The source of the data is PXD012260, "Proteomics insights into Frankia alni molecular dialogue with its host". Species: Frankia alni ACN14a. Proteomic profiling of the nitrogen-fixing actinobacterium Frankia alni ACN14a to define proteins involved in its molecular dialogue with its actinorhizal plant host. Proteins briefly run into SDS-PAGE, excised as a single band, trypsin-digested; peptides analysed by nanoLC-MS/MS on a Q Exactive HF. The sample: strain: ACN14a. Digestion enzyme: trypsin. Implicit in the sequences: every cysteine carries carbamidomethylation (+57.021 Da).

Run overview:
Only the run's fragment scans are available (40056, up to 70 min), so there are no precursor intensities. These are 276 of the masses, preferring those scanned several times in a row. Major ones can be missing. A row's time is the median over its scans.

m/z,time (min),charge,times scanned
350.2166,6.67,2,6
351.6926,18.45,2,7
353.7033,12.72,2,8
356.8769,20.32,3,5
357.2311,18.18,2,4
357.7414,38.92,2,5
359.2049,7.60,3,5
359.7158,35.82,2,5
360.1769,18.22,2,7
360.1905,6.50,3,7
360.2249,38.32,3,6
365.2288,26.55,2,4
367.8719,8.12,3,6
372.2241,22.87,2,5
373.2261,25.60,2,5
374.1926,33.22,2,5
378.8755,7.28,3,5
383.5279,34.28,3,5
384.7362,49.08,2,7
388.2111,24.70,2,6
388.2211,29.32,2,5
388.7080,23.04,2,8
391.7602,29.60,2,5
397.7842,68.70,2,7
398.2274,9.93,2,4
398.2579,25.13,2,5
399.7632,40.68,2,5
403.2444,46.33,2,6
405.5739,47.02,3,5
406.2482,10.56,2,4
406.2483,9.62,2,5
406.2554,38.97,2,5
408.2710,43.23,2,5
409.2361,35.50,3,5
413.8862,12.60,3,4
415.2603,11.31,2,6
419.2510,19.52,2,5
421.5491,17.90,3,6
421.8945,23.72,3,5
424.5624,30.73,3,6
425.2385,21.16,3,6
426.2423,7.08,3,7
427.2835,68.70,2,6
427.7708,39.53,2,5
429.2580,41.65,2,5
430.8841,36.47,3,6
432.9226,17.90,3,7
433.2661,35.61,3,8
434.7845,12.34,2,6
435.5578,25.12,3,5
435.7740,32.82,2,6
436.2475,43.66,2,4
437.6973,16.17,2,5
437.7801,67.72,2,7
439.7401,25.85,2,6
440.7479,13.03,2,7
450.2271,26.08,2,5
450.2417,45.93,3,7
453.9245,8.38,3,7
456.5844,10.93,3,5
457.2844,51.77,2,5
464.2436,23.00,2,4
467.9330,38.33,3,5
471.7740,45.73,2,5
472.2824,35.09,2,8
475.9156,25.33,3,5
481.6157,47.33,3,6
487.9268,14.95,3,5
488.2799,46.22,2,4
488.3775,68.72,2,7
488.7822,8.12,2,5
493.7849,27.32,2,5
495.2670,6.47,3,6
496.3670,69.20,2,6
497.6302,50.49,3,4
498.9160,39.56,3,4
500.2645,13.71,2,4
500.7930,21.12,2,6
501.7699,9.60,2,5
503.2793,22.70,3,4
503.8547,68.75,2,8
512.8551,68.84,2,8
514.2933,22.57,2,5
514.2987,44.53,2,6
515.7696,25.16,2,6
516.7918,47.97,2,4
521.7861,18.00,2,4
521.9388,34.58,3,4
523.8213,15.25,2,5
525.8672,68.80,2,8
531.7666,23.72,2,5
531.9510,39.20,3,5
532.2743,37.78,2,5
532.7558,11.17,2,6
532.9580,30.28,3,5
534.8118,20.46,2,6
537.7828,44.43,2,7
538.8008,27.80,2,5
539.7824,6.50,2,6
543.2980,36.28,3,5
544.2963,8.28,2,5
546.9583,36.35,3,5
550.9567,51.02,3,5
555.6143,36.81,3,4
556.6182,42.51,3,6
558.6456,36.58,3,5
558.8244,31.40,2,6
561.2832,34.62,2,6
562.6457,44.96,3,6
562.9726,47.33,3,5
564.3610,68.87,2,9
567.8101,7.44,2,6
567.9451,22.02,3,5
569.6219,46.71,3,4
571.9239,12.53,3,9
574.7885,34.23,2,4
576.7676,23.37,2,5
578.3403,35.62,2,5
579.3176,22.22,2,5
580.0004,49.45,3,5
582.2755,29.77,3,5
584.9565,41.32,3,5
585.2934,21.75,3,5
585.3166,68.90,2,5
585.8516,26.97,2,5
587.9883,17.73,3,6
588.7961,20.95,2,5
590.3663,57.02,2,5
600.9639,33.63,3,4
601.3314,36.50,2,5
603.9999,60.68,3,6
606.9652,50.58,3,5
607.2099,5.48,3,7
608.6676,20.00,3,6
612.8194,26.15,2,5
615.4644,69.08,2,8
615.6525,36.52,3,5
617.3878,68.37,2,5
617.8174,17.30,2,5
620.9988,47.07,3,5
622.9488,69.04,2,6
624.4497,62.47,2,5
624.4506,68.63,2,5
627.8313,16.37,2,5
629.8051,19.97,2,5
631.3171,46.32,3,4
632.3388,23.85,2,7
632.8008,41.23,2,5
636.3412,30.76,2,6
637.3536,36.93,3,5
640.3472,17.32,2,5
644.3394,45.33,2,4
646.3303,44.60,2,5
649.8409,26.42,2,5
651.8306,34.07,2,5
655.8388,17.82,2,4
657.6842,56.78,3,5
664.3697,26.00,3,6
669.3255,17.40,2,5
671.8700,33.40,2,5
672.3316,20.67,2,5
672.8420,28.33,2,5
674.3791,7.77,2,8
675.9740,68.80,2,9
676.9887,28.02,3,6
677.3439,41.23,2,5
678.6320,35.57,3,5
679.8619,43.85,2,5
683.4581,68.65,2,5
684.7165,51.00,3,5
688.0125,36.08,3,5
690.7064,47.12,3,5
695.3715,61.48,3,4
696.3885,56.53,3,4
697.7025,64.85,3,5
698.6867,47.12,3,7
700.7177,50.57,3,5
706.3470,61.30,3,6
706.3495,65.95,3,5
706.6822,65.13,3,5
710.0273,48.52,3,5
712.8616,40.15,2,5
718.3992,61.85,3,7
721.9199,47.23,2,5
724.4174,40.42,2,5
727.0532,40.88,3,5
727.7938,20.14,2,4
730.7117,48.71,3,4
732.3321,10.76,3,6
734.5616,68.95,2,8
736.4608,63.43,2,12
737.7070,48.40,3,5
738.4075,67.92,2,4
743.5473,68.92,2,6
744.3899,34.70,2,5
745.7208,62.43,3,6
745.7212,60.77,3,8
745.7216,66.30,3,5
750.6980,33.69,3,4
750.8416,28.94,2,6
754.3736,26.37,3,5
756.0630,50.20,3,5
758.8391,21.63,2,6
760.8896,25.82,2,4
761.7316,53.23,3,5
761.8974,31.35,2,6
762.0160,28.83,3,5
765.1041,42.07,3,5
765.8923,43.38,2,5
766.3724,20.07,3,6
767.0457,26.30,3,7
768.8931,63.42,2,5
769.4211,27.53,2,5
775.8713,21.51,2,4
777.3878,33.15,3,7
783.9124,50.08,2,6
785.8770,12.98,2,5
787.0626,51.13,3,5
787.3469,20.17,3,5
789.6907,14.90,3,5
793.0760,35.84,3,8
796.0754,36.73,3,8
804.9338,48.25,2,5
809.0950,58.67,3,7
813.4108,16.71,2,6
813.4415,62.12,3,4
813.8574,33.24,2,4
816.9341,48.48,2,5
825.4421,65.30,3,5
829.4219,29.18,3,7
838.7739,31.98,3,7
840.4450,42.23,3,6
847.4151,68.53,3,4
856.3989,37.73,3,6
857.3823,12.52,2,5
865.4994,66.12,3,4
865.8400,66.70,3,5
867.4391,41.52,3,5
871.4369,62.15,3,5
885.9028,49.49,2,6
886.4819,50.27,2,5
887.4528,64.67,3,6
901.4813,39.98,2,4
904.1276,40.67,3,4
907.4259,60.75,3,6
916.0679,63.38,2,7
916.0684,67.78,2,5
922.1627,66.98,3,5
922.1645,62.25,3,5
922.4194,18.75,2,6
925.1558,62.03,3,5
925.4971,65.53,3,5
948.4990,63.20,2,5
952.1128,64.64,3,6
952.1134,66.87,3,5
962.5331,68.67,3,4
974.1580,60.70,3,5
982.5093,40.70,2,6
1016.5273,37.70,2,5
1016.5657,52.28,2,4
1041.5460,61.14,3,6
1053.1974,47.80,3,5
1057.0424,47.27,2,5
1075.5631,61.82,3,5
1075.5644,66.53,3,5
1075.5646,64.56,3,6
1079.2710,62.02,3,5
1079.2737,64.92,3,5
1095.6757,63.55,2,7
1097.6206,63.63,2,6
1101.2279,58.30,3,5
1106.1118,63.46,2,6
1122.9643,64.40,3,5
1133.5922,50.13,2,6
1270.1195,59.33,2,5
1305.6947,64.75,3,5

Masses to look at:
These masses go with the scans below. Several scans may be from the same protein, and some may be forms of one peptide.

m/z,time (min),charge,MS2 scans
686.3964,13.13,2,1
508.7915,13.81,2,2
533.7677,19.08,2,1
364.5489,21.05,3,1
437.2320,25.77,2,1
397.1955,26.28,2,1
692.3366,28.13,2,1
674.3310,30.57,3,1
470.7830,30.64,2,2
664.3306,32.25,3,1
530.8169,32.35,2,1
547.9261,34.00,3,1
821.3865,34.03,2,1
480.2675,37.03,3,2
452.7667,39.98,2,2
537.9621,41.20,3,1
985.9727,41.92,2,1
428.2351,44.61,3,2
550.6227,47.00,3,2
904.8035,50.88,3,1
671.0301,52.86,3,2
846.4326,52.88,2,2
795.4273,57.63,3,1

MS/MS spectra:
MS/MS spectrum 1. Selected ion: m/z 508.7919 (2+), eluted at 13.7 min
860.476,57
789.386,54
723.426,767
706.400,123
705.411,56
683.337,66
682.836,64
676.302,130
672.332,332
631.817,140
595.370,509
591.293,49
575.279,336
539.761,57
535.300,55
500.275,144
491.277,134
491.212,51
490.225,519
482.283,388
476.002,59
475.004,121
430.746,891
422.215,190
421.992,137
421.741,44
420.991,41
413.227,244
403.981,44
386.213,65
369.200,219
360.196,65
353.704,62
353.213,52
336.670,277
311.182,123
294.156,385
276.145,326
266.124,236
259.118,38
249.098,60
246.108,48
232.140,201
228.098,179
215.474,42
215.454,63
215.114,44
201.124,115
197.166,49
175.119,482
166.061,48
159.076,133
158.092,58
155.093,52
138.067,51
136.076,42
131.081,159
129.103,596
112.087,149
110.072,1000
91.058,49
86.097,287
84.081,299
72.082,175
Plausible peptides:
1. GVHQLLHGR 99%
Source protein: Phosphoketolase (FRAAL3470, Q0RK45)
Peak annotations:
110.072,imm. H
430.746,y7 2+
723.426,y6
129.103,a2
595.370,y5
175.119,y1
482.283,y4
294.156,b3
276.145,b3-H2O
86.097,imm. L/I
413.227,b8-NH3 2+
266.124,internal HQ
369.200,y3
232.140,y2
422.215,b4
72.082,imm. V
112.087,imm. R-NH3
500.275,precursor-NH3 2+
706.400,y6-NH3
353.704,y6-NH3 2+
158.092,y1-NH3
535.300,b5
215.114,y2-NH3

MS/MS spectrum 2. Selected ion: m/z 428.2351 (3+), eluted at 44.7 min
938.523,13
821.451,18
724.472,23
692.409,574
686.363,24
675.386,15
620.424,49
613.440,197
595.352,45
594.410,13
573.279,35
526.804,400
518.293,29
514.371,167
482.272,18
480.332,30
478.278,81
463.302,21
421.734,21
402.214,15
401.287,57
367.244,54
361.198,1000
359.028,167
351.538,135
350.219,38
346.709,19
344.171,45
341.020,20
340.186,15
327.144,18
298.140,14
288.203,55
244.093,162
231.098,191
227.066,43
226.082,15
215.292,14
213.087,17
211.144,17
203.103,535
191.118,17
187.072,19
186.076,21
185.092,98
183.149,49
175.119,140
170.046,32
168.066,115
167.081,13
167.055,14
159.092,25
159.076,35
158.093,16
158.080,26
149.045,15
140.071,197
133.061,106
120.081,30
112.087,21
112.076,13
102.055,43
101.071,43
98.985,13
Plausible peptides:
1. TEPLRLPDWR 99%
Source protein: Phosphoketolase (FRAAL3470, Q0RK45)
Peak annotations:
361.198,y2
692.409,b6-H2O
203.103,a2
526.804,y8 2+
231.098,b2
175.119,y1
351.538,y8 3+
478.278,y7 2+
367.244,internal PLR
183.149,internal PL-CO
344.171,y2-NH3
102.055,imm. E
573.279,y4
480.332,internal PLRL
518.293,y8-NH3 2+
159.092,imm. W
686.363,y5
112.087,imm. R-NH3
421.734,y6 2+
346.709,b6-H2O 2+
482.272,internal RLPD
213.087,b2-H2O
211.144,internal PL
158.093,y1-NH3
340.186,internal EPL
938.523,y7-NH3

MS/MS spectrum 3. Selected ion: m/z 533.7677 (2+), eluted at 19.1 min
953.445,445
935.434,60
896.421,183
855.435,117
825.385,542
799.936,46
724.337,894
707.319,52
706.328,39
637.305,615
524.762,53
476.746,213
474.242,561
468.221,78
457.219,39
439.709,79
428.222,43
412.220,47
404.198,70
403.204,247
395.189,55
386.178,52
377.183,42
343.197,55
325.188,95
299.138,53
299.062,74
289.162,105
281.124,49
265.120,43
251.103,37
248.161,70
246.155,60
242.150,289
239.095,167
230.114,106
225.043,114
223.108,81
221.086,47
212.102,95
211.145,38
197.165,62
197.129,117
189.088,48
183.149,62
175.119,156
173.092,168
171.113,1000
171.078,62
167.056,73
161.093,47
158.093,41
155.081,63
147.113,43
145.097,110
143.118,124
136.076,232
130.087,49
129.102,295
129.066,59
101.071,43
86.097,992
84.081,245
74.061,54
Plausible peptides:
1. LGATSYANGGR 99%
Source protein: Phosphoketolase (FRAAL3470, Q0RK45)
Peak annotations:
171.113,b2
86.097,imm. L/I
724.337,y7
637.305,y6
474.242,y5
825.385,y8
953.445,y10
242.150,b3
403.204,y4
136.076,imm. Y
896.421,y9
173.092,internal AT
175.119,y1
143.118,a2
145.097,internal AT-CO
230.114,internal GAT
289.162,y3
325.188,b4-H2O
212.102,internal GAT-H2O
223.108,internal SY-CO
439.709,y9-H2O 2+
468.221,y10-H2O 2+
155.081,internal AT-H2O
171.078,internal TS-H2O
935.434,y10-H2O
129.066,internal GA
343.197,b4
74.061,imm. T
524.762,precursor-H2O 2+
386.178,y4-NH3
189.088,internal TS
161.093,internal TS-CO
412.220,b5-H2O
101.071,internal GA-CO
158.093,y1-NH3
457.219,y5-NH3
706.328,y7-H2O
251.103,internal SY

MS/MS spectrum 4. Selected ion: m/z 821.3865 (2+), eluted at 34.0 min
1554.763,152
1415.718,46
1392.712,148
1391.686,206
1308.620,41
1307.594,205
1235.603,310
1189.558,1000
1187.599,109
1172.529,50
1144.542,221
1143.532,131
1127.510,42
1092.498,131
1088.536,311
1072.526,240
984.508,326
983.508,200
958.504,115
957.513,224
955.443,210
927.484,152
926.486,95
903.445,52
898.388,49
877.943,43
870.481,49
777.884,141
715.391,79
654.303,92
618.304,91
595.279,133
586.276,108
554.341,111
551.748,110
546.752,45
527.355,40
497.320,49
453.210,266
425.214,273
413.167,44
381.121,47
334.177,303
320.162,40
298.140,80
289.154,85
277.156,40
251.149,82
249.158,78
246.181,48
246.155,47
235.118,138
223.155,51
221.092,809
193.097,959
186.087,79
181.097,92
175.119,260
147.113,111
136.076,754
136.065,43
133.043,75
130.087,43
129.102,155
Plausible peptides:
1. SDLHPHGFSNPMFR 90%
Source protein: Phosphoketolase (FRAAL3470, Q0RK45)
Peak annotations:
1189.558,b11
453.210,b4
175.119,y1
955.443,y8
1554.763,y13
777.884,y13 2+
595.279,b11 2+
1092.498,b10
586.276,b11-H2O 2+
298.140,b3-H2O
1172.529,b11-NH3
546.752,b10 2+
1308.620,y11-H2O

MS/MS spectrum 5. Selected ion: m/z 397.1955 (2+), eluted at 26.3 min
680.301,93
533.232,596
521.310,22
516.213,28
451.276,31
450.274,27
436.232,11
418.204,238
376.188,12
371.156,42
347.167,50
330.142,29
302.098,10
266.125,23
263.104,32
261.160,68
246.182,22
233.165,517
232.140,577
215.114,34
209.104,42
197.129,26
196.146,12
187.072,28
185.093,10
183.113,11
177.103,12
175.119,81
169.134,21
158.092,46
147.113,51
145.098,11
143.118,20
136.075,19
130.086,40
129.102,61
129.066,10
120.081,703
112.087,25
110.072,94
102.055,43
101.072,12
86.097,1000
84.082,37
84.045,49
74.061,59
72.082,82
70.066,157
Plausible peptides:
1. LFDADGR 99%
Source protein: Phosphoketolase (FRAAL3470, Q0RK45)
Peak annotations:
86.097,imm. L/I
120.081,imm. F
533.232,y5
232.140,y2
233.165,a2
418.204,y4
680.301,y6
175.119,y1
261.160,b2
347.167,y3
158.092,y1-NH3
215.114,y2-NH3
263.104,internal FD
330.142,y3-NH3
187.072,internal DA
112.087,imm. R-NH3
376.188,b3
302.098,internal DAD
Apparently also in the isolation window: AHGLGETAGFVK/3 at m/z 396.21, with y1 147.113, b2 209.104, y2 246.182, b3 266.125, b5 436.232, y4 450.274, y5 521.310

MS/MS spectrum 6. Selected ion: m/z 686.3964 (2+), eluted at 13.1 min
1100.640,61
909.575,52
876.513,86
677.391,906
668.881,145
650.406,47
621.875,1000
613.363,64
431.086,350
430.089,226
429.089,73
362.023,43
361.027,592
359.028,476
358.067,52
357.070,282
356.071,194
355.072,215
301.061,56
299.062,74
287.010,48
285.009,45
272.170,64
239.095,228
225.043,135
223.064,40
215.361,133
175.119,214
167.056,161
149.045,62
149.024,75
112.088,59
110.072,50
Plausible peptides:
1. EPLRPEHIKPR 98%
Source protein: Phosphoketolase (FRAAL3470, Q0RK45)
Peak annotations:
621.875,y10 2+
677.391,precursor-H2O 2+
175.119,y1
876.513,y7
613.363,y10-NH3 2+
272.170,y2
1100.640,b9
112.088,imm. R-NH3
110.072,imm. H
650.406,y5

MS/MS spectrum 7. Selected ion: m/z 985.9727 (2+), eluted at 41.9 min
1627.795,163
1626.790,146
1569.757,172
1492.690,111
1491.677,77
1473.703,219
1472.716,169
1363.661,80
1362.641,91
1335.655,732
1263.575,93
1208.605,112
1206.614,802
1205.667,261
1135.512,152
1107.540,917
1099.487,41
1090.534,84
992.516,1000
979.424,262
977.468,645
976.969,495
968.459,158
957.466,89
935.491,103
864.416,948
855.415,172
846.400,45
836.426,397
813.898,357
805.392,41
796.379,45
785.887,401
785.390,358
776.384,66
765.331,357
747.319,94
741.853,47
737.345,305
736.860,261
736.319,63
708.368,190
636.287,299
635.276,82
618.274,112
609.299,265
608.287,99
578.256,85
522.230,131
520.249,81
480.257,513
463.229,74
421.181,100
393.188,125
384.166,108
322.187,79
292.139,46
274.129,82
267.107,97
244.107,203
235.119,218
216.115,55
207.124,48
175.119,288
Plausible peptides:
1. GWTGPHEVDGVQVEGTFR 99%
Source protein: Phosphoketolase (FRAAL3470, Q0RK45)
Peak annotations:
992.516,y9
1107.540,y10
1206.614,y11
1335.655,y12
977.468,precursor-NH3 2+
480.257,y4
976.969,precursor-H2O 2+
785.887,y14 2+ iso1
836.426,y7
785.390,y14 2+
765.331,b7
813.898,y15 2+
737.345,b14-H2O 2+
636.287,b6
175.119,y1
609.299,y5
979.424,b9
736.860,y13 2+
235.119,internal PH
244.107,b2
708.368,y6
855.415,y16-H2O 2+
1569.757,y14
1472.716,y13
1627.795,y15 iso1
1135.512,b11
1626.790,y15
393.188,internal TGPH
618.274,b6-H2O
1492.690,b14 iso1
384.166,b4-H2O
935.491,y8
421.181,internal GPHE
267.107,internal HE
747.319,b7-H2O
1263.575,b12
1362.641,b13
957.466,y17 2+
578.256,internal PHEVD
635.276,internal PHEVDG
322.187,y2
1491.677,b14
463.229,y4-NH3
776.384,y14-H2O 2+
216.115,a2
207.124,internal PH-CO
292.139,internal GPH
846.400,b8-H2O
805.392,y15-NH3 2+

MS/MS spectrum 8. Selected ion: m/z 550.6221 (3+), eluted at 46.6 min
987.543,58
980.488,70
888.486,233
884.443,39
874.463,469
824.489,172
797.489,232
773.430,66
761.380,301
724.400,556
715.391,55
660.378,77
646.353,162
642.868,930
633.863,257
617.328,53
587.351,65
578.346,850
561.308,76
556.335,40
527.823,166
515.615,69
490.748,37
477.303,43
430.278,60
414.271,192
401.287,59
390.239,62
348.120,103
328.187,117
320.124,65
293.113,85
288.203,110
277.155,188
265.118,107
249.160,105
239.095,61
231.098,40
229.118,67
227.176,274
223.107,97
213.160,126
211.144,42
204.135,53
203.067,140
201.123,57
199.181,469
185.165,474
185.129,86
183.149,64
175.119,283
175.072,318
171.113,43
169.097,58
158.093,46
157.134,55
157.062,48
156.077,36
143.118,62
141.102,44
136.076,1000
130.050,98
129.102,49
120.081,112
Plausible peptides:
1. DSYETTRPLGELLR 99%
Source protein: Phosphoketolase (FRAAL3470, Q0RK45)
Peak annotations:
136.076,imm. Y
642.868,y11 2+
578.346,y10 2+
724.400,y12 2+
199.181,internal LL-CO
175.072,a2
175.119,y1
227.176,internal LL
633.863,y11-H2O 2+
797.489,y7
527.823,y9 2+
203.067,b2
288.203,y2
265.118,internal YE-CO
348.120,b3-H2O
293.113,internal YE
587.351,y5
183.149,internal PL-CO
143.118,internal LG-CO
390.239,y7-H2O 2+
401.287,y3
715.391,y12-H2O 2+
158.093,y1-NH3
171.113,internal LG
477.303,y8 2+
211.144,internal PL
231.098,internal ET
Apparently also in the isolation window: VIDLVM[Oxidation]PIGK/2 at m/z 550.82, with y2 204.135, b2 213.160, b3 328.187, y4 414.271, y5 561.308, y6 660.378, y8 888.486

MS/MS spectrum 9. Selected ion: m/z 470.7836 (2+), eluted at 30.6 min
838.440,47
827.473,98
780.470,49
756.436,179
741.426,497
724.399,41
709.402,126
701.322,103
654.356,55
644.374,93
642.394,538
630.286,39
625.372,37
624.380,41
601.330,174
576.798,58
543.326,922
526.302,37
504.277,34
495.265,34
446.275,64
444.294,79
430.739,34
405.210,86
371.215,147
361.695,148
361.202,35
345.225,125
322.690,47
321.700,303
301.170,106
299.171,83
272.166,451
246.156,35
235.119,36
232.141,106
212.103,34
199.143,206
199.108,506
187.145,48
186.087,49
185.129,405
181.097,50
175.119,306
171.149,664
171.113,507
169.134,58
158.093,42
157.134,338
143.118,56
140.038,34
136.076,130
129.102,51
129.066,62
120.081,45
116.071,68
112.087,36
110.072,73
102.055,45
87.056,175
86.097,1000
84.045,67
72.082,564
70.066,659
Plausible peptides:
1. IANPTVLGR 99%
Source protein: Phosphoketolase (FRAAL3470, Q0RK45)
Peak annotations:
86.097,imm. L/I
70.066,imm. P
72.082,imm. V
642.394,y6
171.113,internal LG
199.108,internal PT
185.129,b2
157.134,a2
175.119,y1
321.700,y6 2+
756.436,y7
87.056,imm. N
345.225,y3
232.141,y2
827.473,y8
299.171,b3
444.294,y4
143.118,internal LG-CO
181.097,internal PT-H2O
186.087,internal AN
158.093,y1-NH3
624.380,y6-H2O
625.372,y6-NH3
112.087,imm. R-NH3
212.103,internal NP

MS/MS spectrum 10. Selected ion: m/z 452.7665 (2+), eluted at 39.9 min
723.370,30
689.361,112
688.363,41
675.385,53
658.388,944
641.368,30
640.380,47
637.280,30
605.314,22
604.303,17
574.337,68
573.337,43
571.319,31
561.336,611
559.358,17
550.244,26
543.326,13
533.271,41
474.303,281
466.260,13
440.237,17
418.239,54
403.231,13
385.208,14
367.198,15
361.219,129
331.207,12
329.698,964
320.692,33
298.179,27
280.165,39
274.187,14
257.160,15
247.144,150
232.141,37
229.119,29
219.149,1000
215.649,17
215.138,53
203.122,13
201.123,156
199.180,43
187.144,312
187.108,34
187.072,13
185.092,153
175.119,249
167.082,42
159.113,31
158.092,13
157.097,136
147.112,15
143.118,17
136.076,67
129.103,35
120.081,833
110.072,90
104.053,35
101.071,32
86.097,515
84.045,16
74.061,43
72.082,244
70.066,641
Plausible peptides:
1. FVPSLSVR 99%
Source protein: Phosphoketolase (FRAAL3470, Q0RK45)
Peak annotations:
219.149,a2
329.698,y6 2+
658.388,y6
120.081,imm. F
70.066,imm. P
561.336,y5
86.097,imm. L/I
474.303,y4
175.119,y1
72.082,imm. V
201.123,internal SL
185.092,internal PS
247.144,b2
157.097,internal PS-CO
361.219,y3
640.380,y6-H2O
167.082,internal PS-H2O
280.165,internal PSL-H2O
187.108,internal SV
320.692,y6-H2O 2+
159.113,internal SV-CO
641.368,y6-NH3
298.179,internal PSL
257.160,y2-NH3
274.187,y2
385.208,internal PSLS
158.092,y1-NH3
543.326,y5-H2O

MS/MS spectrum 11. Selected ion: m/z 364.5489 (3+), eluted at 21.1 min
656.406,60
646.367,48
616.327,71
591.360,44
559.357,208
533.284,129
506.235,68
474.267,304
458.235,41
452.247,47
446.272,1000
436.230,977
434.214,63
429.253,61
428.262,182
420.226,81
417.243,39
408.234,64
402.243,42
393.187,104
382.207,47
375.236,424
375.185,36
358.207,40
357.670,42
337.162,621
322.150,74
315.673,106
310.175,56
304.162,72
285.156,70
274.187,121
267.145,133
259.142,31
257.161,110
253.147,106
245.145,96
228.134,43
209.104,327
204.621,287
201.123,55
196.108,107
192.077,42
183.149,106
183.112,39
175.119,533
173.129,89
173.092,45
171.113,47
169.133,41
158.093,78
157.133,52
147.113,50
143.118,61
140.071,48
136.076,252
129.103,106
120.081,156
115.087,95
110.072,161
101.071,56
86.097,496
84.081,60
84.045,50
Plausible peptides:
1. AHQVPLATVR 99%
Source protein: Phosphoketolase (FRAAL3470, Q0RK45)
Peak annotations:
446.272,y4
436.230,b4
337.162,b3
175.119,y1
86.097,imm. L/I
375.236,y3
209.104,b2
559.357,y5
428.262,y4-H2O
110.072,imm. H
267.145,b5 2+
533.284,b5
274.187,y2
257.161,y2-NH3
173.129,internal TV-CO
158.093,y1-NH3
408.234,a4
656.406,y6
101.071,imm. Q
201.123,internal TV
84.045,imm. Q-NH3
646.367,b6
173.092,internal AT
228.134,internal QV
358.207,y3-NH3
183.112,internal TV-H2O

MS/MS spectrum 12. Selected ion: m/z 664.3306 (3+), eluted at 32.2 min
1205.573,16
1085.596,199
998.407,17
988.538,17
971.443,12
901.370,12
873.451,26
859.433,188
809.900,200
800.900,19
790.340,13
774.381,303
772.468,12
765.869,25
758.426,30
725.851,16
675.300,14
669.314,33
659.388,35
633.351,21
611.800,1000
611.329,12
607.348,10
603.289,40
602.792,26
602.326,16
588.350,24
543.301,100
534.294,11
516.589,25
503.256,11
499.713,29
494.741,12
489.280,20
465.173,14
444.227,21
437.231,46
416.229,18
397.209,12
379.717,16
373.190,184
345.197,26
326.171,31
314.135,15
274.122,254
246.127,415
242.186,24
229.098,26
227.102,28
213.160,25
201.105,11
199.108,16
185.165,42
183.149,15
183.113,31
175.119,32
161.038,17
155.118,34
Plausible peptides:
1. CLVAPIDPHDDRVSPSGR 99%
Source protein: Phosphoketolase (FRAAL3470, Q0RK45)
Peak annotations:
611.800,y11 2+
246.127,a2
774.381,y14 2+
274.122,b2
809.900,y15 2+
859.433,y16 2+
373.190,b3
437.231,y8 2+
185.165,internal LV-CO
603.289,y11-NH3 2+
669.314,y12 2+
175.119,y1
326.171,internal PID
758.426,y7
602.792,y11-H2O 2+
345.197,a3
873.451,y8
765.869,y14-NH3 2+
213.160,internal LV
444.227,b4
800.900,y15-H2O 2+
416.229,y4
379.717,y7 2+
725.851,y13 2+
1205.573,y11-NH3
602.326,y6
465.173,internal DPHD
397.209,internal APID
494.741,y9 2+
503.256,y5

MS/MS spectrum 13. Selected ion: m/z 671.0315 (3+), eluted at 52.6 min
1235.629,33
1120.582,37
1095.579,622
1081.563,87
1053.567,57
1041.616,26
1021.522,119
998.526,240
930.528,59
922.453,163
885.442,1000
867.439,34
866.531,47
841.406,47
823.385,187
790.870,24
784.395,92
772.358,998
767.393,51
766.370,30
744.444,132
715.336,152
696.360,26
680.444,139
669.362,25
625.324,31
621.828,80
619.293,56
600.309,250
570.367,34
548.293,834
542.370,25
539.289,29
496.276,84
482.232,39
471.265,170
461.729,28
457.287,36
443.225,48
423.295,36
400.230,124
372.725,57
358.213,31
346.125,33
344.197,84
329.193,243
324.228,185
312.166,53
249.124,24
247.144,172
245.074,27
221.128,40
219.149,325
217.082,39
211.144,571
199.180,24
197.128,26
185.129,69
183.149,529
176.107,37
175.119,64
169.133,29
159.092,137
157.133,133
Plausible peptides:
1. RPGGTVTDTPVWPM[Oxidation]IVLR 90%
Source protein: Phosphoketolase (FRAAL3470, Q0RK45)
Peak annotations:
885.442,b9
680.444,y6-CH4SO
159.092,imm. W
744.444,y6
784.395,b8
1081.563,b11
175.119,y1
930.528,y7
372.725,y6 2+
1053.567,a11
443.225,b9 2+
866.531,y7-CH4SO
867.439,b9-H2O
625.324,b12-H2O 2+
669.362,b7

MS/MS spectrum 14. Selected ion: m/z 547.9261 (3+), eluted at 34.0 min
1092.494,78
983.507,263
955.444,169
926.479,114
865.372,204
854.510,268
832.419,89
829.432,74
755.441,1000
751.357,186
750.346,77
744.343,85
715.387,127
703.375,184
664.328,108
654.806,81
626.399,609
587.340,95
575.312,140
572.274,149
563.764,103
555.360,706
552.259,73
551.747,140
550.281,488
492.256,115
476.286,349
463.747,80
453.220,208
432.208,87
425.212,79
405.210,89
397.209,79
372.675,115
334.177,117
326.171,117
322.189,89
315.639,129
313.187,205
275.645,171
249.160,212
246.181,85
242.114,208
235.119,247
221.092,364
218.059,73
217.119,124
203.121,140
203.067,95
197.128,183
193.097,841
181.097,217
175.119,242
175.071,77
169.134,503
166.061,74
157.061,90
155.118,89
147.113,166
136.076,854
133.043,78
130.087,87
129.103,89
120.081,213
Same neutral mass as scan 4, at another charge and at about the same time. Shared peaks include that scan's b10, y1 and y8.
Plausible peptides:
1. SDLHPHGFSNPMFR 99%
Source protein: Phosphoketolase (FRAAL3470, Q0RK45)
Peak annotations:
550.281,y4
175.119,y1
120.081,imm. F
751.357,y6
275.645,y4 2+
955.444,y8
372.675,b7 2+
664.328,y5
203.067,b2
322.189,y2
744.343,b7
654.806,y11-H2O 2+
1092.494,b10
175.071,a2
Apparently also in the isolation window: GYLYCGPNGAGHFVK/3 at m/z 547.26, with y1 147.113, b2 221.092, y2 246.181, b3 334.177, y7 715.387, y8 829.432, y9 926.479, y10 983.507

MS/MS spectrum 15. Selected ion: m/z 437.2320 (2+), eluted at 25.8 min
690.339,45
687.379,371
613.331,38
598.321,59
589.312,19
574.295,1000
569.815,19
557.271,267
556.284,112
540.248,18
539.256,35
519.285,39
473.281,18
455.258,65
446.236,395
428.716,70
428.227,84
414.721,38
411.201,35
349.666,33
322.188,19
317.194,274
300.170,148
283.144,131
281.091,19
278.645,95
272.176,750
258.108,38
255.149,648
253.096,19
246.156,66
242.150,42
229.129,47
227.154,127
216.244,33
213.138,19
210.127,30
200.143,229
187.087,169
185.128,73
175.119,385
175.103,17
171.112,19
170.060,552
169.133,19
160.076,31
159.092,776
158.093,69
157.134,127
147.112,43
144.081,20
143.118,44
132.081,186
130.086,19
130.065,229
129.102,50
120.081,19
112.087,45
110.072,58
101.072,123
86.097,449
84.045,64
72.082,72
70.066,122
Plausible peptides:
1. WLQEAAR 99%
Source protein: Phosphoketolase (FRAAL3470, Q0RK45)
Peak annotations:
574.295,y5
159.092,imm. W
272.176,a2
86.097,imm. L/I
446.236,y4
175.119,y1
687.379,y6
317.194,y3
557.271,b4
300.170,b2
101.072,imm. Q
556.284,y5-H2O
278.645,y5-H2O 2+
428.227,b3
428.716,precursor-NH3 2+
158.093,y1-NH3
246.156,y2
84.045,imm. E-H2O
229.129,y2-NH3
112.087,imm. R-NH3
242.150,internal LQ
258.108,internal QE
539.256,b4-H2O
411.201,b3-NH3
540.248,b4-NH3

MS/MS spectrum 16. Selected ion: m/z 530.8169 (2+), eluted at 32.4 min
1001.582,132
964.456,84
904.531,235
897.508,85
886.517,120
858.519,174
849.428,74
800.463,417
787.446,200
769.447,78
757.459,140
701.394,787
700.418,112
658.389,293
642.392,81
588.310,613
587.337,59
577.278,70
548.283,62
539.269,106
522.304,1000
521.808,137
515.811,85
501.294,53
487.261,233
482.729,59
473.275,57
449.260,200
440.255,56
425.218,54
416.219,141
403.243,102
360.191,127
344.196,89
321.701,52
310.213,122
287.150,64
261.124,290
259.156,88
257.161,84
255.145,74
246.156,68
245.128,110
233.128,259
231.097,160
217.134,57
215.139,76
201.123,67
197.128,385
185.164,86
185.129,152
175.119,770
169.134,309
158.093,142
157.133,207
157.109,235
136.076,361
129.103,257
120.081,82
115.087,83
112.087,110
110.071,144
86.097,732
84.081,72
Against scan 10, this peptide measures about 156.10 Da heavier. Shared peaks include scan 10's y1 and y6. Shifted by that mass: scan 10's b2 to 403.243 (b3 here).
Plausible peptides:
1. RFVPSLSVR 99%
Source protein: Phosphoketolase (FRAAL3470, Q0RK45)
Peak annotations:
522.304,precursor-NH3 2+
175.119,y1
86.097,imm. L/I
658.389,y6
157.109,y1-H2O
904.531,y8
787.446,b7
858.519,a8
158.093,y1-NH3
757.459,y7
521.808,precursor-H2O 2+
886.517,b8
700.418,b6
112.087,imm. R-NH3
403.243,b3
344.196,y3-NH3
257.161,y2-NH3
120.081,imm. F
769.447,b7-H2O
287.150,b2-NH3
587.337,b5

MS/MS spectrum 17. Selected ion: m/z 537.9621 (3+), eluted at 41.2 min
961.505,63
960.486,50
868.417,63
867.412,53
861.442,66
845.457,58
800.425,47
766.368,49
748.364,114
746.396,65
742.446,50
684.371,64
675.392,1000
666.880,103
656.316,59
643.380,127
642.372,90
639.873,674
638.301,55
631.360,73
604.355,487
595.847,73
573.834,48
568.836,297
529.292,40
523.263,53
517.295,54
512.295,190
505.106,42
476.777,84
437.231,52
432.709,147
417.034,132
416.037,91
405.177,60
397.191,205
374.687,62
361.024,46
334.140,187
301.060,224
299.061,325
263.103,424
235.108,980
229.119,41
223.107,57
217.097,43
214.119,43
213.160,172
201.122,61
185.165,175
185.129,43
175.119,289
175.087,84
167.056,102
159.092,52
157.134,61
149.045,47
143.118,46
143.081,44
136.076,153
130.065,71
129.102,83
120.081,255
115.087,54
Plausible peptides:
1. DFAAALATAHQAIRR 99%
Source protein: Phosphoketolase (FRAAL3470, Q0RK45)
Peak annotations:
675.392,y13 2+
235.108,a2
639.873,y12 2+
604.355,y11 2+
263.103,b2
568.836,y10 2+
175.119,y1
120.081,imm. F
512.295,y9 2+
334.140,b3
666.880,y13-NH3 2+
476.777,y8 2+
631.360,y12-NH3 2+
595.847,y11-NH3 2+
157.134,internal AL-CO
405.177,b4
115.087,internal AA-CO
143.081,internal AA
214.119,internal AAA
185.129,internal AL

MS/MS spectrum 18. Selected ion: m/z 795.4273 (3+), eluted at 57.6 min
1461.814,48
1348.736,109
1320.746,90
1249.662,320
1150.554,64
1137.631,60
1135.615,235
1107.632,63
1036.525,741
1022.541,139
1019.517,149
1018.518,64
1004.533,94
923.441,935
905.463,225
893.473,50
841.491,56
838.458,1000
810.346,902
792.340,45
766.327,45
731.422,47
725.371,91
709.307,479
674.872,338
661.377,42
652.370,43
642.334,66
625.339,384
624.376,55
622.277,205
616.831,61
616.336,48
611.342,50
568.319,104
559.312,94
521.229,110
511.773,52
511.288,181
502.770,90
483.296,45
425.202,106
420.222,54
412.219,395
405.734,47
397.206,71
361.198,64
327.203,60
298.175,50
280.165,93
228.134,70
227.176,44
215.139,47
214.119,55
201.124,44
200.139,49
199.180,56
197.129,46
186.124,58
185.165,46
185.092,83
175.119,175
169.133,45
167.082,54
Plausible peptides:
1. LGWREPVPSLNVLLTSTCWR 90%
Source protein: Phosphoketolase (FRAAL3470, Q0RK45)
Peak annotations:
838.458,b7
923.441,y7
810.346,y6
1036.525,y8
709.307,y5
412.219,internal PSLN
625.339,b11 2+
674.872,b12 2+
1249.662,b11
1135.615,b10
622.277,y4
511.288,internal PSLNV
175.119,y1
1022.541,b9
521.229,y3
1348.736,b12
568.319,b10 2+
559.312,b10-H2O 2+
1004.533,b9-H2O
280.165,internal PSL-H2O
725.371,y12 2+
1320.746,a12
502.770,b9-H2O 2+
185.092,internal PS
228.134,internal LN
642.334,b5
361.198,y2
1018.518,y8-H2O
1107.632,a10
616.831,b11-NH3 2+
327.203,internal LNV
186.124,internal NV-CO
199.180,internal LL-CO
624.376,internal PSLNVL
214.119,internal NV
167.082,internal PS-H2O
511.773,b9 2+
298.175,internal PSL
200.139,internal LN-CO
616.336,b11-H2O 2+
1461.814,b13
731.422,b13 2+
215.139,internal LT
197.129,internal PV
169.133,internal PV-CO
792.340,y6-H2O
201.124,internal SL
227.176,internal LL

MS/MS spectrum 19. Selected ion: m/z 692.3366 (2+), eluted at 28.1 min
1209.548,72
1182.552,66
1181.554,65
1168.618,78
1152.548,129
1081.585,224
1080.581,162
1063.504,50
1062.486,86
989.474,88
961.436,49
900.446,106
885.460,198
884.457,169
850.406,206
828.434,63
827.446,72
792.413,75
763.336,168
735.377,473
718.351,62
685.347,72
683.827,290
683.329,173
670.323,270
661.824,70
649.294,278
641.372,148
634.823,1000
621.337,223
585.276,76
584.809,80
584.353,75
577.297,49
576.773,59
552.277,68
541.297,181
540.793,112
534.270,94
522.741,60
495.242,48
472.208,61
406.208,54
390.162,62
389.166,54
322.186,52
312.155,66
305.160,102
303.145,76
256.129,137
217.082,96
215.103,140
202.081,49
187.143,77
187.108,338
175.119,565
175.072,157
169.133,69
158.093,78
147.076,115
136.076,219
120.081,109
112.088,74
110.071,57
Plausible peptides:
1. DVYRDNPTTFR 99%
Source protein: Phosphoketolase (FRAAL3470, Q0RK45)
Peak annotations:
634.823,y10 2+
175.119,y1
735.377,y6
187.108,a2
683.827,precursor-NH3 2+
649.294,b5
621.337,y5
136.076,imm. Y
850.406,y7
683.329,precursor-H2O 2+
763.336,b6
215.103,b2
1152.548,y9-NH3
120.081,imm. F
305.160,y2-NH3
534.270,b4
989.474,y8-NH3
1062.486,b9
158.093,y1-NH3
112.088,imm. R-NH3
1209.548,b10
1182.552,a10 iso1
1181.554,a10
718.351,y6-NH3
522.741,b9-H2O 2+
576.773,y9-NH3 2+
406.208,y3-NH3
322.186,y2
961.436,b8
495.242,y8-NH3 2+
Apparently also in the isolation window: SSVDTITSNSPVGGEGPPSKR/3 at m/z 691.35, with b2 175.072, b4 389.166, y5 584.353, y6 641.372, y9 884.457, y11 1080.581

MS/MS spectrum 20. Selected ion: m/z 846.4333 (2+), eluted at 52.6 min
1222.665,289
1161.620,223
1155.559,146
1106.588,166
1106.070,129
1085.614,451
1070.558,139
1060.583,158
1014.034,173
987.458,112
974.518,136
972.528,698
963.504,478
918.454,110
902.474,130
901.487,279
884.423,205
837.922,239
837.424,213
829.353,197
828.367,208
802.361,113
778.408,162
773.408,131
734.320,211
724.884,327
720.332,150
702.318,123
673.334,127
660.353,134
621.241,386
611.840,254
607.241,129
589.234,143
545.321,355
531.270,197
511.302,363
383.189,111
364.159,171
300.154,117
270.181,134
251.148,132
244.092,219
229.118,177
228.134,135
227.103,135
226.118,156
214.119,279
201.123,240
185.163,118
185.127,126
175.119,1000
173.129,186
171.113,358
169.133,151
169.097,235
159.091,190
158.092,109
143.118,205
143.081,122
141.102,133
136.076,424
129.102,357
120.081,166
Plausible peptides:
1. ENPEHLAQLDAWLR 90%
Source protein: Phosphoketolase (FRAAL3470, Q0RK45)
Peak annotations:
175.119,y1
972.528,y8
1085.614,y9
545.321,y4
724.884,y12 2+
1222.665,y10
901.487,y7
611.840,y10 2+
837.922,precursor-NH3 2+
244.092,b2
837.424,precursor-H2O 2+
159.091,imm. W
364.159,internal PEH
720.332,b6
589.234,b5-H2O
660.353,y5
773.408,y13-NH3 2+
607.241,b5
702.318,b6-H2O
300.154,internal LDA
158.092,y1-NH3

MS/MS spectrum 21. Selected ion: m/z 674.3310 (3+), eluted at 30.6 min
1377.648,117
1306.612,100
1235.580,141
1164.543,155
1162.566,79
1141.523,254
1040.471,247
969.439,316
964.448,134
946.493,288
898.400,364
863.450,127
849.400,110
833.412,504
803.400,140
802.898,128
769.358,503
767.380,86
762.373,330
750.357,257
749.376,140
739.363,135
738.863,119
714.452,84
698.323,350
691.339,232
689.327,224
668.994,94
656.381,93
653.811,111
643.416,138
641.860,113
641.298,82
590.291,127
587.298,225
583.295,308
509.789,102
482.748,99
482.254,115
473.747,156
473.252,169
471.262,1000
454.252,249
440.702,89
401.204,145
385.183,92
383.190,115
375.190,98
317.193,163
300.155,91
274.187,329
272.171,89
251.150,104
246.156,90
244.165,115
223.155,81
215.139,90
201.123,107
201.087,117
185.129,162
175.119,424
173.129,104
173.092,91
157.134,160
Plausible peptides:
1. QPHLQYLTAAEADEHAAR 99%
Source protein: Phosphoketolase (FRAAL3470, Q0RK45)
Peak annotations:
769.358,y7
175.119,y1
898.400,y8
698.323,y6
969.439,y9
583.295,y5
750.357,b6-NH3
1141.523,y11
454.252,y4
1040.471,y10
587.298,b5-NH3
317.193,y3
749.376,b6-H2O
482.254,b8-H2O 2+
482.748,b8-NH3 2+
375.190,b6-H2O 2+
385.183,y7 2+
246.156,y2
440.702,y8-H2O 2+
767.380,b6
Apparently also in the isolation window: LSGSAGAVAAASLDAHHDVDR/3 at m/z 674.00, with b2 201.123, y5 641.298, y7 849.400, y10 1164.543, y11 1235.580, y12 1306.612, y13 1377.648

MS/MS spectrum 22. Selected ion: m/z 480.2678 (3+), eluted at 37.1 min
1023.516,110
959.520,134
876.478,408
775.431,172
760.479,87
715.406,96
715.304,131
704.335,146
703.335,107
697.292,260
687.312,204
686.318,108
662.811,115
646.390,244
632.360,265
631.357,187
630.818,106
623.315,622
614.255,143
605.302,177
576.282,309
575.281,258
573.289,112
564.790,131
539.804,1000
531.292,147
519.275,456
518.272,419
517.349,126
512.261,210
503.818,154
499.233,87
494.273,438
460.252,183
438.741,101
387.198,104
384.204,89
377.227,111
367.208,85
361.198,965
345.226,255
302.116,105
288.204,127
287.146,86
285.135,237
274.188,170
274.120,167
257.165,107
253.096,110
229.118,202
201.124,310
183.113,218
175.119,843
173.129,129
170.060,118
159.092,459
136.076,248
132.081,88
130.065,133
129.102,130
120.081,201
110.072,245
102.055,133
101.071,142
Relative to scan 2, the neutral mass is about 156.10 Da heavier. Shared peaks include that scan's y1 and y2. Shifted by that mass: scan 2's b2 to 387.198 (b3 here).
Plausible peptides:
1. RTEPLRLPDWR 98%
Source protein: Phosphoketolase (FRAAL3470, Q0RK45)
Peak annotations:
539.804,b9 2+
361.198,y2
175.119,y1
159.092,imm. W
531.292,b9-NH3 2+
102.055,imm. E
377.227,b6 2+
387.198,b3
287.146,y4 2+
Apparently also in the isolation window: FRVDLTQDDAVR/3 at m/z 478.92, with y2 274.188, y3 345.226, y4 460.252, b4 518.272, y5 575.281, b5 631.357, y6 703.335

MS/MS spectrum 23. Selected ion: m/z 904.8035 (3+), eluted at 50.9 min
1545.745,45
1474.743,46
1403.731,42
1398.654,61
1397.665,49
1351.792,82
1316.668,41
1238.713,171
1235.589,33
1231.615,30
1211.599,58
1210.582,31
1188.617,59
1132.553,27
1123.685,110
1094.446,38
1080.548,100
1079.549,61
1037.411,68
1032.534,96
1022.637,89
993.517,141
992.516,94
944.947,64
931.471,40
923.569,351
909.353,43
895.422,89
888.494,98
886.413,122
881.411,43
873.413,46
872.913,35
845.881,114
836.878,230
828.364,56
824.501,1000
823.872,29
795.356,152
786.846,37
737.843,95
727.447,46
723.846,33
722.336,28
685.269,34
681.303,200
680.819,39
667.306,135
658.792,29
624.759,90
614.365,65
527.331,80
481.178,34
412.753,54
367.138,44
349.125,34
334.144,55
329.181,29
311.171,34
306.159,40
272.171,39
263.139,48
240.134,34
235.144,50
Plausible peptides:
1. NDHNGFSHQGPGLIDTVVPLSPGVVR 99%
Source protein: Phosphoketolase (FRAAL3470, Q0RK45)
Peak annotations:
824.501,y8
923.569,y9
836.878,b16-H2O 2+
681.303,b13 2+
1238.713,y12
795.356,b15 2+
886.413,b17-H2O 2+
845.881,b16 2+
1123.685,y11
737.843,b14 2+
624.759,b12 2+
895.422,b17 2+
1022.637,y10
1351.792,y13
527.331,y5
1037.411,b9
614.365,y6
944.947,b18 2+
1211.599,b24-NH3 2+
412.753,y8 2+
727.447,y7
367.138,b3
909.353,b8
1094.446,b10
786.846,b15-NH3 2+
481.178,b4
685.269,b6
349.125,b3-H2O

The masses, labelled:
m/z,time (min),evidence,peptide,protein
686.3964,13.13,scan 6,EPLRPEHIKPR,Phosphoketolase (Q0RK45)
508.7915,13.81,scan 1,GVHQLLHGR,Phosphoketolase (Q0RK45)
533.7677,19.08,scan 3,LGATSYANGGR,Phosphoketolase (Q0RK45)
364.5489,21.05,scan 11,AHQVPLATVR,Phosphoketolase (Q0RK45)
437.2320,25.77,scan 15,WLQEAAR,Phosphoketolase (Q0RK45)
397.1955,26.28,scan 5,LFDADGR,Phosphoketolase (Q0RK45)
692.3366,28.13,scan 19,DVYRDNPTTFR,Phosphoketolase (Q0RK45)
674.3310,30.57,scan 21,QPHLQYLTAAEADEHAAR,Phosphoketolase (Q0RK45)
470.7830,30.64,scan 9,IANPTVLGR,Phosphoketolase (Q0RK45)
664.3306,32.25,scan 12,CLVAPIDPHDDRVSPSGR,Phosphoketolase (Q0RK45)
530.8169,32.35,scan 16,RFVPSLSVR,Phosphoketolase (Q0RK45)
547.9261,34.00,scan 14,SDLHPHGFSNPMFR,Phosphoketolase (Q0RK45)
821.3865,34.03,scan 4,SDLHPHGFSNPMFR,Phosphoketolase (Q0RK45)
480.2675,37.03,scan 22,RTEPLRLPDWR,Phosphoketolase (Q0RK45)
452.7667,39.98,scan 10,FVPSLSVR,Phosphoketolase (Q0RK45)
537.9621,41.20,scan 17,DFAAALATAHQAIRR,Phosphoketolase (Q0RK45)
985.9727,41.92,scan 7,GWTGPHEVDGVQVEGTFR,Phosphoketolase (Q0RK45)
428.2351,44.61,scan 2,TEPLRLPDWR,Phosphoketolase (Q0RK45)
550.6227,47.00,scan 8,DSYETTRPLGELLR,Phosphoketolase (Q0RK45)
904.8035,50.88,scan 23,NDHNGFSHQGPGLIDTVVPLSPGVVR,Phosphoketolase (Q0RK45)
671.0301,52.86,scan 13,RPGGTVTDTPVWPM[Oxidation]IVLR,Phosphoketolase (Q0RK45)
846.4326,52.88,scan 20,ENPEHLAQLDAWLR,Phosphoketolase (Q0RK45)
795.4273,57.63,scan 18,LGWREPVPSLNVLLTSTCWR,Phosphoketolase (Q0RK45)

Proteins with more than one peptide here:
- Scans 1, 2, 3, 4, 5, 6, 7, 8, 9, 10, 11, 12, 13, 14, 15, 16, 17, 18, 19, 20, 21, 22 and 23: 22 peptides of Phosphoketolase (FRAAL3470, Q0RK45). These scans cover residues 61-71, 230-238, 269-283, 290-307, 311-352, 359-365, 381-402, 416-440, 462-479, 525-577, 609-626, 668-676, 689-702 and 721-729 of its 822 residues.